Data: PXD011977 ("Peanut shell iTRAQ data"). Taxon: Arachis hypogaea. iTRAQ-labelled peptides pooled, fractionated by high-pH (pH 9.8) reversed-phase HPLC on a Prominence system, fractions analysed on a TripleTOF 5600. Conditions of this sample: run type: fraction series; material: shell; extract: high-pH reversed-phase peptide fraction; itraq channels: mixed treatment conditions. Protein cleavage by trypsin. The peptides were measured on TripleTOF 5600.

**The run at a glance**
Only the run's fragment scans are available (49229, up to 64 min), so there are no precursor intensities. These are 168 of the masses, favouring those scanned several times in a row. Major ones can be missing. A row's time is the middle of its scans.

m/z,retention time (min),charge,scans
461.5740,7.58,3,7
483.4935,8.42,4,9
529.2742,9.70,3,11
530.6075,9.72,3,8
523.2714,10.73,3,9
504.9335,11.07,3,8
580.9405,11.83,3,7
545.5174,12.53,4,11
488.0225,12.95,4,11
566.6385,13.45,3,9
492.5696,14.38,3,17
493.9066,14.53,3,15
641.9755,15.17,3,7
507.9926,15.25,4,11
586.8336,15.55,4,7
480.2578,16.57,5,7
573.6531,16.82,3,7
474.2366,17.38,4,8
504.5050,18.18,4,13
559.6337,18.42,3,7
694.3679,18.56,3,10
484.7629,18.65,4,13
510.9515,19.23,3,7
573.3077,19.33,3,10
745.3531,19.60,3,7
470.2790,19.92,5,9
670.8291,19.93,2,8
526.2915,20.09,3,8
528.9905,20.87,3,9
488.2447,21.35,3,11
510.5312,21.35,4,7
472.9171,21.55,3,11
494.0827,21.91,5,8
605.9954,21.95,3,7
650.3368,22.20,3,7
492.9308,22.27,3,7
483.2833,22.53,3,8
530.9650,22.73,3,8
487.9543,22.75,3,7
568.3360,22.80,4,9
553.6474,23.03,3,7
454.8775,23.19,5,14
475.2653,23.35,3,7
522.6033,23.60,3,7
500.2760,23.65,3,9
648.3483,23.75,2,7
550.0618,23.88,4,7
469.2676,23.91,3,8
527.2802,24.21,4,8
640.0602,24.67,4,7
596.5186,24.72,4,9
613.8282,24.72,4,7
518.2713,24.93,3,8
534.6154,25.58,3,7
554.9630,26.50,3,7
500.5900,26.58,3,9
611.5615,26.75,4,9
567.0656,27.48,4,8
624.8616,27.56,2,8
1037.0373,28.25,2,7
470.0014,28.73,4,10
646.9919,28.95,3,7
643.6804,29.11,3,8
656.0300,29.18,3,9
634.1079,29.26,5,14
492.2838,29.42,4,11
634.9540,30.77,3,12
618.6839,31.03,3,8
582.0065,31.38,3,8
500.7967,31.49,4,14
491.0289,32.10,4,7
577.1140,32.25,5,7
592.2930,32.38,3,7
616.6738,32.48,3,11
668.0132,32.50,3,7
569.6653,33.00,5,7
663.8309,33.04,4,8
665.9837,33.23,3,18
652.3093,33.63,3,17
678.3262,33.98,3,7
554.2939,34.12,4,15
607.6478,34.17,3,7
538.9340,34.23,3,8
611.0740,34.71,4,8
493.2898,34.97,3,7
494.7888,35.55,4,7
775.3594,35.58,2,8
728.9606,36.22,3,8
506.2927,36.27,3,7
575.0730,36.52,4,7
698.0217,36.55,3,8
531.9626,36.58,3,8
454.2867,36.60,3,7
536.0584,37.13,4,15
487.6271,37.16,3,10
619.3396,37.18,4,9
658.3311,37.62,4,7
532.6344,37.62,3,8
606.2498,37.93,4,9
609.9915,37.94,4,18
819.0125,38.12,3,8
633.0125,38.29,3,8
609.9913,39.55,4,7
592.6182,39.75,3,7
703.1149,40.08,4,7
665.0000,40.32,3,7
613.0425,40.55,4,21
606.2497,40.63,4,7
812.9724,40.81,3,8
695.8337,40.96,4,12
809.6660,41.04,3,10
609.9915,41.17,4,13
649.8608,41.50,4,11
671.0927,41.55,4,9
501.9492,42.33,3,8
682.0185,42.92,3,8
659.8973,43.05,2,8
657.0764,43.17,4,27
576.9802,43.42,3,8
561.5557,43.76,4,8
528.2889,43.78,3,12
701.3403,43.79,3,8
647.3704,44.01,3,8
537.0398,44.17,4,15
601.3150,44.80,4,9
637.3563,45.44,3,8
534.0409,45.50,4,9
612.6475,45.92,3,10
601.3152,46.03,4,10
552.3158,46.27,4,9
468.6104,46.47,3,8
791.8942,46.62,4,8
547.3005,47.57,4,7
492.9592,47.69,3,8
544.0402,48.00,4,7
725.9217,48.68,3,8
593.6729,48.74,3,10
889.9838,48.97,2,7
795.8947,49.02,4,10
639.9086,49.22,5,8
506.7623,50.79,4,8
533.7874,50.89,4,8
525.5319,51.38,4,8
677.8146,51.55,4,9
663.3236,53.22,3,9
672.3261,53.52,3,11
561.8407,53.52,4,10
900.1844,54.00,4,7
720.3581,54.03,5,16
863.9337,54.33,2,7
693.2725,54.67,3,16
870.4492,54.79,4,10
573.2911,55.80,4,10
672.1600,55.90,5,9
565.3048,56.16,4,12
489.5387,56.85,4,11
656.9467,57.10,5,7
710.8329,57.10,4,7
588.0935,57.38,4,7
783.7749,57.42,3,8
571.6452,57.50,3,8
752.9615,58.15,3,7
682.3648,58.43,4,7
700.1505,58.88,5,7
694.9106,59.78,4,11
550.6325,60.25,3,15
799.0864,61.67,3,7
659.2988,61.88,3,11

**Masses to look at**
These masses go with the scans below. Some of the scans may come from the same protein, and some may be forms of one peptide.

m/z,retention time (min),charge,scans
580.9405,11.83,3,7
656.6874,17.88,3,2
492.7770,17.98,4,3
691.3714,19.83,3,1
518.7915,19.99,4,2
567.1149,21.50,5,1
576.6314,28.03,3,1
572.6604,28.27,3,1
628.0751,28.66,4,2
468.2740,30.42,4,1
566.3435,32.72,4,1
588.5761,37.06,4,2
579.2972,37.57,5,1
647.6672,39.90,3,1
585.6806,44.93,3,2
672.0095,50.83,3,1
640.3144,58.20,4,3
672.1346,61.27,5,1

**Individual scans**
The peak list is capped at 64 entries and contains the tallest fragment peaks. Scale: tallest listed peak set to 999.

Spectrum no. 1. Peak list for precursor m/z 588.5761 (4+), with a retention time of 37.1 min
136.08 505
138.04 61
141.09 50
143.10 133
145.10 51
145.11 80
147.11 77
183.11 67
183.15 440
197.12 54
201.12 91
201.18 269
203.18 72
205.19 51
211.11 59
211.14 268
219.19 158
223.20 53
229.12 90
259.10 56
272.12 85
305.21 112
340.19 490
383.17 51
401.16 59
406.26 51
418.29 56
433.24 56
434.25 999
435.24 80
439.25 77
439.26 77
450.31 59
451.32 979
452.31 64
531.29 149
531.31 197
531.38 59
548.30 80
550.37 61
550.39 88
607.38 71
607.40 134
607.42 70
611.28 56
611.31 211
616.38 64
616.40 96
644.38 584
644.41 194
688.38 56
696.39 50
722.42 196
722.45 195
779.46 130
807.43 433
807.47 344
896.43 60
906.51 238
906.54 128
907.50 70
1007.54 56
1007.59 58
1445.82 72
Peptide matches: {"[iTRAQ8plex]-EPIYVPIEVGDIN[Deamidated]GVK[iTRAQ8plex]": "secure, 98%"}
From: Peptidase M16C associated domain-containing protein (Ahy_A09g044769, A0A445BKQ6)
Peak annotations:
* 434.25 = b1
* 451.32 = y1
* 644.38 = b3
* 136.08 = immonium Y
* 340.19 = int(PIE)
* 183.15 = int(PI-CO)
* 807.47 = b4
* 211.14 = int(PI)
* 611.31 = int(PIEVGD)
* 531.31 = b2
* 722.45 = y4
* 607.40 = y3
* 779.46 = a4
* 906.54 = b5
* 305.21 = whole tag
* 616.40 = a3
* 201.12 = int(EV-CO)
* 229.12 = int(EV)
* 550.39 = y2
* 272.12 = int(VGD)
* 439.26 = int(VPIE)
* 1445.82 = y11
* 211.11 = int(EV-H2O)
* 1007.59 = y7
* 406.26 = a1

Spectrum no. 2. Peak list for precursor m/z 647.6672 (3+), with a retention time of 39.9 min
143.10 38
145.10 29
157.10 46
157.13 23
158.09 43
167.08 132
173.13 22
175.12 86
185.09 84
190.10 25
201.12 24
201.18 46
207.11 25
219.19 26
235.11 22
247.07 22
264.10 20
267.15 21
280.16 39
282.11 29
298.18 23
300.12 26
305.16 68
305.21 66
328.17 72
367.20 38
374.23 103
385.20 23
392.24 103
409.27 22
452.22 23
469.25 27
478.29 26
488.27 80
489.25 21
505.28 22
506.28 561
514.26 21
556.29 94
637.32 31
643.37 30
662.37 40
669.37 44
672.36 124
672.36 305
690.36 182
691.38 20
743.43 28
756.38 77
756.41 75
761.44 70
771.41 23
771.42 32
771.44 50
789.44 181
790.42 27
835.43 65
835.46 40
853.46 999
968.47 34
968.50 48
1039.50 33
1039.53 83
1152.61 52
Peptide matches: {"[iTRAQ8plex]-SNPSVLADPSLSFFR": "secure, 99%"}
From: STI1 domain-containing protein (Ahy_A01g002628, A0A445ERB3)
Peak annotations:
* 853.46 = y7
* 506.28 = b2
* 672.36 = b4-H2O
* 690.36 = b4
* 789.44 = b5
* 167.08 = int(PS-H2O)
* 392.24 = b1
* 556.29 = y4
* 175.12 = y1
* 185.09 = int(PS)
* 1039.53 = y9
* 488.27 = b2-H2O
* 756.41 = y6
* 761.44 = a5
* 305.16 = y2-NH3
* 305.21 = whole tag
* 1152.61 = y10
* 771.44 = b5-H2O
* 968.50 = y8
* 157.10 = int(PS-CO)
* 669.37 = y5
* 158.09 = y1-NH3
* 662.37 = a4
* 835.46 = y7-H2O
* 280.16 = int(PSL-H2O)
* 282.11 = int(DPS-H2O)
* 469.25 = y3
* 300.12 = int(DPS)
* 478.29 = a2
* 207.11 = int(SF-CO)
* 201.12 = int(SL)
* 452.22 = y3-NH3
* 298.18 = int(PSL)
* 385.20 = int(PSLS)
* 235.11 = int(SF)
* 173.13 = int(SL-CO)
* 489.25 = b2-NH3
* 691.38 = b4 M+1

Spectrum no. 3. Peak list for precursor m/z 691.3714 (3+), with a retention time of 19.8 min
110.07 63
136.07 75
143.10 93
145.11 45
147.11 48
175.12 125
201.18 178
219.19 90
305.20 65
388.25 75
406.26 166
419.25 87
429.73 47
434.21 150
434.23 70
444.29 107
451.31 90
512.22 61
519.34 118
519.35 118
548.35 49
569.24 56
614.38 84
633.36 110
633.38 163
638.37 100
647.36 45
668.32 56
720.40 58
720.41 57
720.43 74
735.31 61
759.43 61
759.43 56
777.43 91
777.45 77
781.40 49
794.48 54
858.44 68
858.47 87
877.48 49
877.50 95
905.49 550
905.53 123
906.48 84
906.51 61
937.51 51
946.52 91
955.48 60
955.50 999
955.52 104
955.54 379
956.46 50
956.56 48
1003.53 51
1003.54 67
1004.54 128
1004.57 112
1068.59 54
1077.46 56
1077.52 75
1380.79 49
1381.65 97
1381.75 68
Peptide matches: {"[iTRAQ8plex]-TLNSGQVIPGYGHGVLR": "secure, 99%"}
From: Citrate synthase (Ahy_B08g090967, A0A444Y174)
Peak annotations:
* 905.49 = b6
* 406.26 = b1
* 633.38 = b3
* 175.12 = y1
* 519.35 = b2
* 1004.57 = b7
* 444.29 = y4
* 955.52 = y9
* 638.37 = y6
* 877.50 = a6
* 777.43 = y15^2+
* 858.47 = y8
* 906.48 = b6 M+1
* 777.45 = b5
* 136.07 = immonium Y
* 720.43 = b4
* 110.07 = immonium H
* 759.43 = b5-H2O
* 512.22 = int(PGYGH)
* 720.40 = y14^2+
* 569.24 = int(PGYGHG)
* 1068.59 = y10
* 429.73 = y8^2+

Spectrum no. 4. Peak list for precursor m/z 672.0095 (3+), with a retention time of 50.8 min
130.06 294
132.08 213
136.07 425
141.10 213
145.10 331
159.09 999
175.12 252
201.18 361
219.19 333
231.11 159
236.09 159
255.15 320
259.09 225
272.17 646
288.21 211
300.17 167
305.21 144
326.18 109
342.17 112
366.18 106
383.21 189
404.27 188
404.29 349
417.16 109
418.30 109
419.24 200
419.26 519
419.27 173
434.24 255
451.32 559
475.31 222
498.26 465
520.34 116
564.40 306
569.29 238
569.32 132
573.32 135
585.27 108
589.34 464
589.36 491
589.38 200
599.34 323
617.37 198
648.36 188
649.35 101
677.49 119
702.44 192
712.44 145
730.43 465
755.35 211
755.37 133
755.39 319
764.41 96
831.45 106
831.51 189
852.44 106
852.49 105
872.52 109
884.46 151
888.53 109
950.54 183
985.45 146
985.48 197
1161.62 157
Peptide matches: {"[iTRAQ8plex]-NPTLWLTEWAPEPR": "uncertain, 50%", "[iTRAQ8plex]-NPTIWLTEWAPEPR": "uncertain, 50%"}
From: Uncharacterized protein (Ahy_A04g021575, A0A445DKV2)
Peak annotations, assuming the first:
* 159.09 = immonium W
* 272.17 = y2
* 419.26 = b1
* 589.36 = a3
* 730.43 = b4
* 498.26 = y4
* 599.34 = b3-H2O
* 255.15 = y2-NH3
* 755.39 = y6
* 175.12 = y1
* 569.29 = y5
* 617.37 = b3
* 985.48 = y8
* 702.44 = a4
* 383.21 = y3-H2O
* 884.46 = y7
* 712.44 = b4-H2O

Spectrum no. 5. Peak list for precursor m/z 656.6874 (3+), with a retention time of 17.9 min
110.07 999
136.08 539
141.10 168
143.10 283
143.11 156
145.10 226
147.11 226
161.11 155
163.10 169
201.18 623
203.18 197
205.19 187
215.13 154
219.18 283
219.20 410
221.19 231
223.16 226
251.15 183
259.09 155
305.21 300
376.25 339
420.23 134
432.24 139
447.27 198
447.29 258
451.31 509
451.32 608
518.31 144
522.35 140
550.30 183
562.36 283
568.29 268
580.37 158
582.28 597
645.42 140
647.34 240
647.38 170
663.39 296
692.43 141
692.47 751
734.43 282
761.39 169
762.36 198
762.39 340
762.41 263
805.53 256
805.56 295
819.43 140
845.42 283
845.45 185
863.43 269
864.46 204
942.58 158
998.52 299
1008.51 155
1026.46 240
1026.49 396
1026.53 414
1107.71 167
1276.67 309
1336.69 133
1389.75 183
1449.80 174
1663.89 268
Peptide matches: {"[iTRAQ8plex]-AAAEDTYHILQK[iTRAQ8plex]": "secure, 99%"}
From: Outer envelope pore protein (Ahy_A08g039182, A0A445BW01)
Peak annotations:
* 110.07 = immonium H
* 692.47 = y3
* 451.32 = y1
* 582.28 = b8^2+
* 136.08 = immonium Y
* 1026.49 = b7
* 762.39 = b5
* 376.25 = b1
* 1276.67 = b9
* 305.21 = whole tag
* 998.52 = a7
* 805.56 = y4
* 562.36 = y2-NH3
* 845.42 = b6-H2O
* 863.43 = b6
* 447.29 = b2
* 223.16 = int(HI-CO)
* 1389.75 = b10
* 251.15 = int(HI)
* 647.38 = b4
* 761.39 = y10^2+
* 942.58 = y5
* 1008.51 = b7-H2O
* 518.31 = b3

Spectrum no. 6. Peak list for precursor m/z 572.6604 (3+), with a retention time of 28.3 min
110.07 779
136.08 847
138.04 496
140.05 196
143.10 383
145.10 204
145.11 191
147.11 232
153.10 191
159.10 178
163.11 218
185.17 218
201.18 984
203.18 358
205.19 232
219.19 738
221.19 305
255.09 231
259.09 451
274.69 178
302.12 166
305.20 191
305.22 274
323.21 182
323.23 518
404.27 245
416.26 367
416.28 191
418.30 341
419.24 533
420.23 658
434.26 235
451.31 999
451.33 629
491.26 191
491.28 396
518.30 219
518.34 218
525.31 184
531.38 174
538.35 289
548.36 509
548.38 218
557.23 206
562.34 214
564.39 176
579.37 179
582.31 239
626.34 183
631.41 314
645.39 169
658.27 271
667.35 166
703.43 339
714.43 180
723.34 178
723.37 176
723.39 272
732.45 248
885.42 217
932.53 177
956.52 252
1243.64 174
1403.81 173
Peptide matches: {"[iTRAQ8plex]-NVITMSFAPK[iTRAQ8plex]": "uncertain, 50%", "[iTRAQ8plex]-NVLTMSFAPK[iTRAQ8plex]": "uncertain, 50%"}
From: Methyltransferase (Ahy_B01g053374, A0A445ARP6)
Peak annotations, assuming the first:
* 451.31 = y1
* 419.24 = b1
* 548.36 = y2
* 631.41 = b3
* 732.45 = b4
* 518.34 = b2
* 714.43 = b4-H2O
* 274.69 = y2^2+
* 932.53 = b6-H2O

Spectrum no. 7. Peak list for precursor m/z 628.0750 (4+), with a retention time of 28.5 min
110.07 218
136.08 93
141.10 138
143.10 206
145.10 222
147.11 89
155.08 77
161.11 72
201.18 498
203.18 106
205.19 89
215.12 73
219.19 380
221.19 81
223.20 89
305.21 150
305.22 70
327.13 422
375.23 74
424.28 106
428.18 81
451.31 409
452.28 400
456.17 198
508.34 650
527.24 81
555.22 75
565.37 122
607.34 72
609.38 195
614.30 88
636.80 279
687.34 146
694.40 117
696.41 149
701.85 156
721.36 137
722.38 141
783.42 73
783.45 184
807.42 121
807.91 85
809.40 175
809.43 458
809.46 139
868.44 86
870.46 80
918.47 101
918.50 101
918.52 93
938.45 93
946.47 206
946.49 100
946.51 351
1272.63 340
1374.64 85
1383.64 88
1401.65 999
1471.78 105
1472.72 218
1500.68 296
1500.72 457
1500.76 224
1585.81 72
Peptide matches: {"[iTRAQ8plex]-FLEDHPGGDEVLLSSTGK[iTRAQ8plex]": "secure, 99%"}
From: Cytochrome b5 heme-binding domain-containing protein (Ahy_B02g060506, A0A445AIJ9)
Peak annotations:
* 1401.65 = b10
* 508.34 = y2
* 809.43 = b4
* 1500.72 = b11
* 327.13 = int(PGGD)
* 451.31 = y1
* 452.28 = b1
* 1272.63 = b9
* 636.80 = b9^2+
* 110.07 = immonium H
* 1472.72 = a11
* 456.17 = int(PGGDE)
* 609.38 = y3
* 783.45 = y5
* 305.21 = y3^2+
* 696.41 = y4
* 565.37 = b2
* 807.42 = b12^2+
* 694.40 = b3
* 424.28 = a1
* 918.50 = a5
* 946.49 = b5
* 1383.64 = b10-H2O
* 807.91 = b12^2+ M+1
* 155.08 = int(PG)

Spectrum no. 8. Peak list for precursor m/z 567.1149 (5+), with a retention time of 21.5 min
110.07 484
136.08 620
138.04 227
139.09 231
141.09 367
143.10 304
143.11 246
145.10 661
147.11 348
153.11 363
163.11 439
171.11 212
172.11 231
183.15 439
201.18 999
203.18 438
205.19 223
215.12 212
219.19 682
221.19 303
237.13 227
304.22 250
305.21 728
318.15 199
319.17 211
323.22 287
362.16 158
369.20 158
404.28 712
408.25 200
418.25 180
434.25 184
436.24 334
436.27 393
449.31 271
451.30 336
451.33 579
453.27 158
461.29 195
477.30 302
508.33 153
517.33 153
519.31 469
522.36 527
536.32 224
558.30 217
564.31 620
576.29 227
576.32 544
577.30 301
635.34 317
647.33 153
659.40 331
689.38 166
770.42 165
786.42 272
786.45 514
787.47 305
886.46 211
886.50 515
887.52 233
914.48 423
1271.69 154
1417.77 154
Peptide matches: {"[iTRAQ8plex]-MQAMTK[iTRAQ8plex]PTYTAIVQHAK[iTRAQ8plex]": "probable, 90%"}
From: RNA helicase (Ahy_A02g005841, A0A445E8L3)
Peak annotations:
* 305.21 = whole tag
* 136.08 = immonium Y
* 564.31 = b2
* 451.33 = y1
* 522.36 = y2
* 110.07 = immonium H
* 436.27 = b1
* 436.24 = int(VQHA)
* 659.40 = y3
* 635.34 = b3
* 787.47 = y4
* 536.32 = a2
* 408.25 = a1
* 770.42 = y4-NH3
* 1417.77 = y10-H2O

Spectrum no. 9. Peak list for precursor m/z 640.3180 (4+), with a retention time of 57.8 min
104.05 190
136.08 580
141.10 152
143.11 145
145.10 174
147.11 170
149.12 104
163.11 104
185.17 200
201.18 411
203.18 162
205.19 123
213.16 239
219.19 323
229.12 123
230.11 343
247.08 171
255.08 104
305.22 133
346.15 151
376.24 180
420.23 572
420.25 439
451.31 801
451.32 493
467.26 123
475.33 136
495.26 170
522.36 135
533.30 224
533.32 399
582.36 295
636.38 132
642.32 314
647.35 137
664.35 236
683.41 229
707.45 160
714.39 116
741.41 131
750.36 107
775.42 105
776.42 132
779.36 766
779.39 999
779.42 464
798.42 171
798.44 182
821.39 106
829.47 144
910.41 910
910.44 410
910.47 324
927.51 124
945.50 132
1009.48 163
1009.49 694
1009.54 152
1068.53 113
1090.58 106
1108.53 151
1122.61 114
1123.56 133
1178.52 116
Peptide matches: {"[iTRAQ8plex]-DIMDMVLVTQYFDTMK[iTRAQ8plex]": "secure, 99%"}
From: Band 7 domain-containing protein (Ahy_A04g017727, A0A445DBZ0)
Peak annotations:
* 779.39 = b4
* 1009.49 = b6
* 136.08 = immonium Y
* 420.23 = b1
* 451.32 = y1
* 910.44 = b5
* 533.32 = b2
* 582.36 = y2
* 664.35 = b3
* 683.41 = y3
* 104.05 = immonium M
* 798.44 = y4
* 346.15 = int(DMV)
* 1108.53 = y6
* 305.22 = whole tag
* 636.38 = a3
* 945.50 = y5
* 927.51 = y5-H2O
* 1122.61 = b7
* 1090.58 = y6-H2O
* 775.42 = y10^2+

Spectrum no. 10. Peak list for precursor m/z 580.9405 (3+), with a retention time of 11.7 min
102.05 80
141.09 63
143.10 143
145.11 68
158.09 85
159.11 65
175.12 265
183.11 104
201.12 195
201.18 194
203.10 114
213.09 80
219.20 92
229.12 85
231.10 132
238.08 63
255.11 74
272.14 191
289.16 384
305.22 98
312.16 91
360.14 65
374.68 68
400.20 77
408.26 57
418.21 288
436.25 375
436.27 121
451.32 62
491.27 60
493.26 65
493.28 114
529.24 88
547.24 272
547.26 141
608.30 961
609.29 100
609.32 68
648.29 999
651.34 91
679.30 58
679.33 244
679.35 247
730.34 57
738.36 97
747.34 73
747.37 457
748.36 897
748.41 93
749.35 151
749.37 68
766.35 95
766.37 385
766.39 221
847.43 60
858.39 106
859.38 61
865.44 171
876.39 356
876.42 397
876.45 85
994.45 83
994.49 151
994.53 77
Peptide matches: {"[iTRAQ8plex]-MGDASVEVTEENR": "secure, 99%"}
From: STI1 domain-containing protein (Ahy_A01g002628, A0A445ERB3)
Peak annotations:
* 648.29 = y5
* 608.30 = b3
* 748.36 = b5-H2O
* 747.37 = y6
* 876.42 = y7
* 766.37 = b5
* 289.16 = y2
* 436.25 = b1
* 418.21 = y3
* 547.24 = y4
* 175.12 = y1
* 679.35 = b4
* 201.12 = int(VT)
* 272.14 = y2-NH3
* 865.44 = b6
* 749.35 = b5-H2O M+1
* 994.49 = b7
* 231.10 = int(TE)
* 203.10 = int(TE-CO)
* 493.28 = b2
* 858.39 = y7-H2O
* 183.11 = int(VT-H2O)
* 305.22 = whole tag
* 651.34 = a4
* 529.24 = y4-H2O
* 158.09 = y1-NH3
* 229.12 = int(VE)
* 102.05 = immonium E
* 213.09 = int(TE-H2O)
* 400.20 = y3-H2O
* 749.37 = b5-H2O M+1
* 360.14 = int(TEE)
* 859.38 = y7-NH3
* 847.43 = b6-H2O
* 730.34 = y6-NH3
* 408.26 = a1

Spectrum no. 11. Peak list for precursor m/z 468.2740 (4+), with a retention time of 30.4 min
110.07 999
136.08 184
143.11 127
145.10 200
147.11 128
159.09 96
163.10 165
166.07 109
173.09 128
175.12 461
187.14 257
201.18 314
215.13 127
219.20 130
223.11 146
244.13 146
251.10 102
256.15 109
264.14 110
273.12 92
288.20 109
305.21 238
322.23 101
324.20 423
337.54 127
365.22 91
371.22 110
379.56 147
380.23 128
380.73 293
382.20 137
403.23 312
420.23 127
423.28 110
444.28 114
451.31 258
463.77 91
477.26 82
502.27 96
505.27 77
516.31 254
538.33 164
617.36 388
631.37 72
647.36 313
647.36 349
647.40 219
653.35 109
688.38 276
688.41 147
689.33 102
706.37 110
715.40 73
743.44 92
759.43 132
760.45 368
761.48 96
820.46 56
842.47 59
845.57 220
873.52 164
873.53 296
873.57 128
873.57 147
Peptide matches: {"[iTRAQ8plex]-RADLIHTAATILDR": "secure, 99%"}
From: RNA helicase (Ahy_A02g005841, A0A445E8L3)
Peak annotations:
* 110.07 = immonium H
* 175.12 = y1
* 324.20 = b3^2+
* 617.36 = y5
* 760.45 = b4
* 647.36 = b3
* 403.23 = y3
* 873.53 = b5
* 380.73 = b4^2+
* 516.31 = y4
* 305.21 = whole tag
* 688.41 = y6
* 244.13 = int(TAA)
* 759.43 = y7
* 173.09 = int(TA)
* 380.23 = y7^2+
* 337.54 = b6^3+
* 371.22 = b7^3+
* 273.12 = y2-NH3
* 743.44 = b4-NH3
* 463.77 = precursor-H2O^4+
* 842.47 = y8-H2O

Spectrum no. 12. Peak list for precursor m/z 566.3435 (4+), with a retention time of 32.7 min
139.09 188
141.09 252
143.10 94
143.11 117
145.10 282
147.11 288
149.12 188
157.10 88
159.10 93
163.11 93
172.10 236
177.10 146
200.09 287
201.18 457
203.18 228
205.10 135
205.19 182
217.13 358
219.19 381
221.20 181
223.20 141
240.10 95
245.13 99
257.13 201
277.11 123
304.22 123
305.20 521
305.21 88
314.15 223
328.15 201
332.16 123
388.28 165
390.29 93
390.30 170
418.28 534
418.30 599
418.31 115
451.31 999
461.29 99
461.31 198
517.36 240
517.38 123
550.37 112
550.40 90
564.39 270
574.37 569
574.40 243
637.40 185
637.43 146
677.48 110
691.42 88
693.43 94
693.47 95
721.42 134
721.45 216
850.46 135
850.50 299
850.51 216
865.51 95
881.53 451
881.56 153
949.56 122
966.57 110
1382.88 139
Peptide matches: {"[iTRAQ8plex]-IVGFEVK[iTRAQ8plex]PFSVK[iTRAQ8plex]": "secure, 99%"}
From: a variant or close relative of Transmembrane 9 superfamily member (Ahy_B10g104621, A0A444X5Y2)
Peak annotations:
* 451.31 = y1
* 418.30 = b1
* 881.53 = y5
* 850.50 = b5
* 574.40 = b3
* 517.36 = b2
* 314.15 = int(PFS-H2O)
* 721.45 = b4
* 390.30 = a1
* 637.43 = y3
* 332.16 = int(PFS)
* 949.56 = b6
* 550.40 = y2
* 691.42 = b7^2+
* 305.21 = whole tag

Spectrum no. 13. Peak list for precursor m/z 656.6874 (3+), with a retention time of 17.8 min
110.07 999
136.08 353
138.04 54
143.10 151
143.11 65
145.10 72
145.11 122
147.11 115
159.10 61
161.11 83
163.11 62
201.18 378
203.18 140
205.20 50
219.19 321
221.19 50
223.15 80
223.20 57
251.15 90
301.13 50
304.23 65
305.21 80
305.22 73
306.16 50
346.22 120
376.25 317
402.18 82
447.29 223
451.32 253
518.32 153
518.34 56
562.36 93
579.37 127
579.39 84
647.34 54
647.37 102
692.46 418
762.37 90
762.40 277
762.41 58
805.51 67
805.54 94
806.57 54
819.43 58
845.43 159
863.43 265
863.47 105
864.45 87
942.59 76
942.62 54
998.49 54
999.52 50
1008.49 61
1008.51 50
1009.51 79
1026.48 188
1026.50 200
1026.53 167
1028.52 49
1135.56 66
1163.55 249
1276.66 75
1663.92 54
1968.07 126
Same precursor as scan 5 and at about the same time. The peaks in common include scan 5's b4, b5, b6, b7, b9, y1, y3 and y4.
Peptide matches: {"[iTRAQ8plex]-AAAEDTYHILQK[iTRAQ8plex]": "secure, 99%"}
From: Outer envelope pore protein (Ahy_A08g039182, A0A445BW01)
Peak annotations:
* 110.07 = immonium H
* 692.46 = y3
* 136.08 = immonium Y
* 376.25 = b1
* 762.40 = b5
* 863.43 = b6
* 451.32 = y1
* 1163.55 = b8
* 447.29 = b2
* 1026.50 = b7
* 845.43 = b6-H2O
* 518.32 = b3
* 579.37 = y2
* 1968.07 = precursor
* 647.37 = b4
* 805.54 = y4
* 562.36 = y2-NH3
* 251.15 = int(HI)
* 402.18 = int(TYH)
* 305.21 = whole tag
* 223.15 = int(HI-CO)
* 1276.66 = b9
* 1135.56 = a8
* 1008.49 = b7-H2O
* 998.49 = a7
* 942.62 = y5
* 301.13 = int(YH)

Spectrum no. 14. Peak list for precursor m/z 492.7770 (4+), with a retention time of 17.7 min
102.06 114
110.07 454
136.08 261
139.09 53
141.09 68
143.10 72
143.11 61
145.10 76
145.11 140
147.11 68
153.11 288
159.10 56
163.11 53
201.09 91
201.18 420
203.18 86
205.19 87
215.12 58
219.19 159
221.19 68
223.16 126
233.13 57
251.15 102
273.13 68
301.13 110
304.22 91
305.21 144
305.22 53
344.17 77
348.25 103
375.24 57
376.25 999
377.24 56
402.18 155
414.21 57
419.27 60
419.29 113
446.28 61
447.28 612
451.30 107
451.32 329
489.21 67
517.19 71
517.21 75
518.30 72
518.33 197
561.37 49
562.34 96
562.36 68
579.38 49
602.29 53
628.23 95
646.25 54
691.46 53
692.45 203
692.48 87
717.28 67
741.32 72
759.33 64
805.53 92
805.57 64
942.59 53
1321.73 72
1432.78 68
The same neutral mass as scan 5, at another charge and at about the same time. Recurring here: that scan's b1, b2, y1 and y5.
Peptide matches: {"[iTRAQ8plex]-AAAEDTYHILQK[iTRAQ8plex]": "secure, 99%"}
From: Outer envelope pore protein (Ahy_A08g039182, A0A445BW01)
Peak annotations:
* 376.25 = b1
* 447.28 = b2
* 110.07 = immonium H
* 451.32 = y1
* 136.08 = immonium Y
* 692.45 = y3
* 518.33 = b3
* 402.18 = int(TYH)
* 305.21 = whole tag
* 223.16 = int(HI-CO)
* 102.06 = immonium E
* 419.29 = a2
* 301.13 = int(YH)
* 348.25 = a1
* 251.15 = int(HI)
* 805.53 = y4
* 201.09 = int(AE)
* 517.21 = int(DTYH)
* 1321.73 = y8
* 562.36 = y2-NH3
* 273.13 = int(YH-CO)
* 1432.78 = y9-H2O
* 414.21 = int(YHI)
* 942.59 = y5
* 561.37 = y2-H2O
* 579.38 = y2

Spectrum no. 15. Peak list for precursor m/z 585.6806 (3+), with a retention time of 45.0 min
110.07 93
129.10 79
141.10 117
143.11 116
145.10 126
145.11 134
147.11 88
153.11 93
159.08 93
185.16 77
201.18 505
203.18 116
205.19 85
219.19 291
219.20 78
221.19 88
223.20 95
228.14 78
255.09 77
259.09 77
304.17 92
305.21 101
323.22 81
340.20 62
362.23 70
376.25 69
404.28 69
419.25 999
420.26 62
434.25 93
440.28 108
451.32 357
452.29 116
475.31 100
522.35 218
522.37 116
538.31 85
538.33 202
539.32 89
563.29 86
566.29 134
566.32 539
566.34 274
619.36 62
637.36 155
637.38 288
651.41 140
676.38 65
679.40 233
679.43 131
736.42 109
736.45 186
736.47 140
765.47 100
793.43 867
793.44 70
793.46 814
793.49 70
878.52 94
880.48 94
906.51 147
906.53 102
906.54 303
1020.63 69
Peptide matches: {"[iTRAQ8plex]-NFLNILVDAK[iTRAQ8plex]": "secure, 99%"}
From: ATP synthase delta chain (Ahy_B01g054294, A0A445ATN6)
Peak annotations:
* 419.25 = b1
* 793.46 = b4
* 566.32 = b2
* 451.32 = y1
* 637.38 = y3
* 679.40 = b3
* 522.35 = y2
* 538.33 = a2
* 736.45 = y4
* 651.41 = a3
* 440.28 = int(NILV)
* 906.53 = b5
* 305.21 = whole tag
* 619.36 = y3-H2O

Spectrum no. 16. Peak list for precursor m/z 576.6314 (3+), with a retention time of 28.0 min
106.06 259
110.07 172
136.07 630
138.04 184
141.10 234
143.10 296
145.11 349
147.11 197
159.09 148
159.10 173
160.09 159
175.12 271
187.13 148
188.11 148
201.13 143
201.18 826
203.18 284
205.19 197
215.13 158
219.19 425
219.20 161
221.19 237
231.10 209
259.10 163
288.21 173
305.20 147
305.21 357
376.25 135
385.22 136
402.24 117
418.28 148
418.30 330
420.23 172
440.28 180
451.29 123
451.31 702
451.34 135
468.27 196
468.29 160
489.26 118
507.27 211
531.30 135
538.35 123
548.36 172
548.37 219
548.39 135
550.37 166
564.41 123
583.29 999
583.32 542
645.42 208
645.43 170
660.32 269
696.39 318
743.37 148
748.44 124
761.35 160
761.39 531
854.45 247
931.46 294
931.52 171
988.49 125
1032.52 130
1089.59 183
Peptide matches: {"[iTRAQ8plex]-YDITGLTEENLR": "secure, 99%"}
From: Protein kinase domain-containing protein (Ahy_B08g094397, A0A444Y8U4)
Peak annotations:
* 583.29 = b2
* 136.07 = immonium Y
* 761.39 = y6
* 305.21 = whole tag
* 696.39 = b3
* 931.46 = y8
* 175.12 = y1
* 660.32 = y5
* 854.45 = b5
* 468.27 = b1
* 440.28 = a1
* 288.21 = y2
* 743.37 = y6-H2O
* 385.22 = y3-NH3
* 531.30 = y4
* 1032.52 = y9
* 402.24 = y3

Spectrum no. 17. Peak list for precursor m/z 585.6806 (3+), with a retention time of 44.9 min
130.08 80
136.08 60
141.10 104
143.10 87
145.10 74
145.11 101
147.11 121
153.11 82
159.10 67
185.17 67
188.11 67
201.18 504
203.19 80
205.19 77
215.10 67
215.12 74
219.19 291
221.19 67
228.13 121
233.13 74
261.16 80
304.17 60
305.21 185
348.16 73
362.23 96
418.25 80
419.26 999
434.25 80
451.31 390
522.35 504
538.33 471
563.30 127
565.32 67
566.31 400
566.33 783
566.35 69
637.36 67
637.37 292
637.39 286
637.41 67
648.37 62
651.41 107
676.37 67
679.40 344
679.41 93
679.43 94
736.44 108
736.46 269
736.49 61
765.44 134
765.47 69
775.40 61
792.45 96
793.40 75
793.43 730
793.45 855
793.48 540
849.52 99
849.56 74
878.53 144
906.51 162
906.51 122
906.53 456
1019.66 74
Same precursor as scan 15 and at about the same time. Shared peaks include scan 15's b2, b3, b4, b5, y1, y2, y3 and y4.
Peptide matches: {"[iTRAQ8plex]-NFLNILVDAK[iTRAQ8plex]": "secure, 99%"}
From: ATP synthase delta chain (Ahy_B01g054294, A0A445ATN6)
Peak annotations:
* 419.26 = b1
* 793.45 = b4
* 566.33 = b2
* 522.35 = y2
* 538.33 = a2
* 906.53 = b5
* 451.31 = y1
* 637.39 = y3
* 736.46 = y4
* 305.21 = whole tag
* 878.53 = a5
* 765.44 = a4
* 228.13 = int(LN)
* 651.41 = a3
* 849.52 = y5
* 679.41 = b3
* 261.16 = int(FL)
* 1019.66 = b6
* 215.10 = int(VD)

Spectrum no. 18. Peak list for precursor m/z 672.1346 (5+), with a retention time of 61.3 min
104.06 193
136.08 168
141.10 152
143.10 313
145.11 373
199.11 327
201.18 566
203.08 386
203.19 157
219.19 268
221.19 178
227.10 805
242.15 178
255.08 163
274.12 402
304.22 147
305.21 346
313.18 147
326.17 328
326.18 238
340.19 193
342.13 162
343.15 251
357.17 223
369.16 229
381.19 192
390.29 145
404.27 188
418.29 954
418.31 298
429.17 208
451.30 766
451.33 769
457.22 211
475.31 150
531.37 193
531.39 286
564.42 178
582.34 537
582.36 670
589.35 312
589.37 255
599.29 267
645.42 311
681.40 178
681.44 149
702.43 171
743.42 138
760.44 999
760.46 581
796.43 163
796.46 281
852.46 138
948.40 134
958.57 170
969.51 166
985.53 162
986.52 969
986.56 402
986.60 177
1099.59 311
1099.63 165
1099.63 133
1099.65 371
Peptide matches: {"[iTRAQ8plex]-ILNDPELMAAFSDPEVMAALQDVMK[iTRAQ8plex]": "probable, 90%"}
From: STI1 domain-containing protein (Ahy_A01g002628, A0A445ERB3)
Peak annotations:
* 418.29 = b1
* 451.33 = y1
* 582.36 = y2
* 760.46 = b4
* 986.56 = b6
* 645.42 = b3
* 531.39 = b2
* 796.46 = y4
* 599.29 = int(PEVMAA)
* 457.22 = int(PEVM)
* 340.19 = int(PEL)
* 104.06 = immonium M
* 958.57 = a6
* 969.51 = b6-NH3
* 342.13 = int(DPE)
* 681.44 = y3
* 313.18 = int(ALQ)
* 743.42 = b4-NH3
* 1099.63 = b7

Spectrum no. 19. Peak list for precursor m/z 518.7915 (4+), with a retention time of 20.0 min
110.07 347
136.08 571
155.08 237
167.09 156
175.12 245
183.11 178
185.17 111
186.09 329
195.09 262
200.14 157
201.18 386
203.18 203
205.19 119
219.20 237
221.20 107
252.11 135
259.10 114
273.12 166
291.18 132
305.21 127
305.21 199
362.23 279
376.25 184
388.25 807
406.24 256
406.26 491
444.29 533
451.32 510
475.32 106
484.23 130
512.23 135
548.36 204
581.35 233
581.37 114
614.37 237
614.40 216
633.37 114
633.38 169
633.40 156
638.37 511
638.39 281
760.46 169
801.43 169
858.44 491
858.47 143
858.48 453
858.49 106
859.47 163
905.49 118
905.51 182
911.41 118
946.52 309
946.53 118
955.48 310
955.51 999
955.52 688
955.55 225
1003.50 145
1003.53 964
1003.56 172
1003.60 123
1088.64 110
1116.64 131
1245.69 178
Same neutral mass as scan 3, in a different charge state and at about the same time. The peaks in common include scan 3's b1, b3, b6, y1, y4, y6, y8 and y9.
Peptide matches: {"[iTRAQ8plex]-TLNSGQVIPGYGHGVLR": "secure, 99%"}
From: Citrate synthase (Ahy_B08g090967, A0A444Y174)
Peak annotations:
* 955.51 = y9
* 136.08 = immonium Y
* 444.29 = y4
* 638.37 = y6
* 406.26 = b1
* 110.07 = immonium H
* 175.12 = y1
* 581.35 = y5
* 305.21 = whole tag
* 633.38 = b3
* 801.43 = y7
* 273.12 = int(SGQ)
* 858.47 = y8
* 512.23 = int(PGYGH)
* 252.11 = int(GHG)
* 291.18 = y5^2+
* 905.49 = b6
* 259.10 = int(NSG)

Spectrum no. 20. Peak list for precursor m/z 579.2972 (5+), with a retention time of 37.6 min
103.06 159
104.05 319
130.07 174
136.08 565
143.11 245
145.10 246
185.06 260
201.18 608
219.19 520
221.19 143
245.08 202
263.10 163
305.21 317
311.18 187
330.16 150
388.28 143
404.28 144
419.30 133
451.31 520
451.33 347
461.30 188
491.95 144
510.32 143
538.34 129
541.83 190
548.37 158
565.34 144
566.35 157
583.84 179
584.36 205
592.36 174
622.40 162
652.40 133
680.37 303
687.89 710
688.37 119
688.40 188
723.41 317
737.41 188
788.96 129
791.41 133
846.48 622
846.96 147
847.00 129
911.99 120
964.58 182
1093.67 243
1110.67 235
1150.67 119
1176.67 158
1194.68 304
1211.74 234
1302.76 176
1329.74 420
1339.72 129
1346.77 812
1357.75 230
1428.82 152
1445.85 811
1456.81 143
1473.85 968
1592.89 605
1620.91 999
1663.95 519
Peptide matches: {"[iTRAQ8plex]-RPGRPIETYVFAMFDENNK[iTRAQ8plex]": "secure, 99%"}
From: glucan endo-1,3-beta-D-glucosidase (Ahy_B06g080309, A0A444YHM1)
Peak annotations:
* 1620.91 = b11
* 1473.85 = b10
* 1445.85 = a10
* 687.89 = b9^2+
* 846.48 = b12^2+
* 1592.89 = a11
* 136.08 = immonium Y
* 451.31 = y1
* 104.05 = immonium M
* 305.21 = whole tag
* 1194.68 = b8-NH3
* 1093.67 = b7-NH3
* 1110.67 = b7
* 1211.74 = b8
* 1357.75 = b9-NH3
* 461.30 = b1
* 737.41 = b10^2+
* 311.18 = int(PGR)
* 964.58 = b6-NH3
* 491.95 = b10^3+
* 565.34 = y2
* 1456.81 = b10-NH3
* 791.41 = y4-NH3
* 847.00 = b12^2+ M+1
* 911.99 = b13^2+

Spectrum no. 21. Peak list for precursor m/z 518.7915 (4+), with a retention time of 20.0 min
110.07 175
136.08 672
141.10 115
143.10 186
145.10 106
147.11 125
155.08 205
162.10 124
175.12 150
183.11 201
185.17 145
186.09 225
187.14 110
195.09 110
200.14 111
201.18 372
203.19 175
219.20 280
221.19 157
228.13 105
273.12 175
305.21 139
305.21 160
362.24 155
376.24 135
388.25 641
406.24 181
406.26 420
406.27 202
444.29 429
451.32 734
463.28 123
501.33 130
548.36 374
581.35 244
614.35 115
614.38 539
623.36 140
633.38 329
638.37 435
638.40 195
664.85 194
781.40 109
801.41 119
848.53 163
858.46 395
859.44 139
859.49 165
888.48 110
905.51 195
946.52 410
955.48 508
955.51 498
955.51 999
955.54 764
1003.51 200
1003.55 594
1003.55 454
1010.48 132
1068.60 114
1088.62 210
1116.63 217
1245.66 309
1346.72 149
The same precursor as scan 19 and at about the same time. Shared peaks include that scan's b3, y1, y4, y5, y6, y7, y8 and y9.
Peptide matches: {"[iTRAQ8plex]-TLNSGQVIPGYGHGVLR": "secure, 99%"}
From: Citrate synthase (Ahy_B08g090967, A0A444Y174)
Peak annotations:
* 955.51 = y9
* 136.08 = immonium Y
* 638.37 = y6
* 444.29 = y4
* 406.26 = b1
* 858.46 = y8
* 633.38 = b3
* 581.35 = y5
* 905.51 = b6
* 110.07 = immonium H
* 273.12 = int(SGQ)
* 305.21 = whole tag
* 175.12 = y1
* 501.33 = b2-H2O
* 801.41 = y7
* 1068.60 = y10
* 888.48 = b6-NH3

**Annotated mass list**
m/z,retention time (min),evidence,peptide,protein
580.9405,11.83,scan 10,[iTRAQ8plex]-MGDASVEVTEENR,STI1 domain-containing protein (A0A445ERB3)
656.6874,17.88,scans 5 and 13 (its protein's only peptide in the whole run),[iTRAQ8plex]-AAAEDTYHILQK[iTRAQ8plex],Outer envelope pore protein (A0A445BW01) (rests on one peptide)
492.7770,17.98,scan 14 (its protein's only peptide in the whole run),[iTRAQ8plex]-AAAEDTYHILQK[iTRAQ8plex],Outer envelope pore protein (A0A445BW01) (rests on one peptide)
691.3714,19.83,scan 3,[iTRAQ8plex]-TLNSGQVIPGYGHGVLR,Citrate synthase (A0A444Y174)
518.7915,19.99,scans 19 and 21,[iTRAQ8plex]-TLNSGQVIPGYGHGVLR,Citrate synthase (A0A444Y174)
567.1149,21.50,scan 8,[iTRAQ8plex]-MQAMTK[iTRAQ8plex]PTYTAIVQHAK[iTRAQ8plex],RNA helicase (A0A445E8L3)
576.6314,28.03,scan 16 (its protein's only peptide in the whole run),[iTRAQ8plex]-YDITGLTEENLR,Protein kinase domain-containing protein (A0A444Y8U4) (rests on one peptide)
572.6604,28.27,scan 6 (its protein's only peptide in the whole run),[iTRAQ8plex]-NVITMSFAPK[iTRAQ8plex] (I or L uncertain),Methyltransferase (A0A445ARP6) (rests on one peptide)
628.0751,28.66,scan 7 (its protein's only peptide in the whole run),[iTRAQ8plex]-FLEDHPGGDEVLLSSTGK[iTRAQ8plex],Cytochrome b5 heme-binding domain-containing protein (A0A445AIJ9) (rests on one peptide)
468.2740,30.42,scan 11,[iTRAQ8plex]-RADLIHTAATILDR,RNA helicase (A0A445E8L3)
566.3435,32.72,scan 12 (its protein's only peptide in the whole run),[iTRAQ8plex]-IVGFEVK[iTRAQ8plex]PFSVK[iTRAQ8plex],a variant or close relative of Transmembrane 9 superfamily member (A0A444X5Y2) (rests on one peptide)
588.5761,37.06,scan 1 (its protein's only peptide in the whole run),[iTRAQ8plex]-EPIYVPIEVGDIN[Deamidated]GVK[iTRAQ8plex],Peptidase M16C associated domain-containing protein (A0A445BKQ6) (rests on one peptide)
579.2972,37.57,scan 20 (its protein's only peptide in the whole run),[iTRAQ8plex]-RPGRPIETYVFAMFDENNK[iTRAQ8plex],"glucan endo-1,3-beta-D-glucosidase (A0A444YHM1) (rests on one peptide)"
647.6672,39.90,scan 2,[iTRAQ8plex]-SNPSVLADPSLSFFR,STI1 domain-containing protein (A0A445ERB3)
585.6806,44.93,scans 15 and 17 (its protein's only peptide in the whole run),[iTRAQ8plex]-NFLNILVDAK[iTRAQ8plex],ATP synthase delta chain (A0A445ATN6) (rests on one peptide)
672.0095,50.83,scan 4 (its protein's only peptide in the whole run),[iTRAQ8plex]-NPTLWLTEWAPEPR (I or L uncertain),Uncharacterized protein (A0A445DKV2) (rests on one peptide)
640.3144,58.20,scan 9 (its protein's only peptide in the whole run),[iTRAQ8plex]-DIMDMVLVTQYFDTMK[iTRAQ8plex],Band 7 domain-containing protein (A0A445DBZ0) (rests on one peptide)
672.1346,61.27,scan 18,[iTRAQ8plex]-ILNDPELMAAFSDPEVMAALQDVMK[iTRAQ8plex],STI1 domain-containing protein (A0A445ERB3)

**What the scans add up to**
- Scans 2, 10 and 18: 3 peptides of STI1 domain-containing protein (Ahy_A01g002628, A0A445ERB3). These scans cover residues 18-32, 103-115 and 336-360 of its 389 residues.
- Scans 8 and 11: 2 peptides of RNA helicase (Ahy_A02g005841, A0A445E8L3). These scans cover residues 987-1000 and 1647-1663 of its 2252 residues.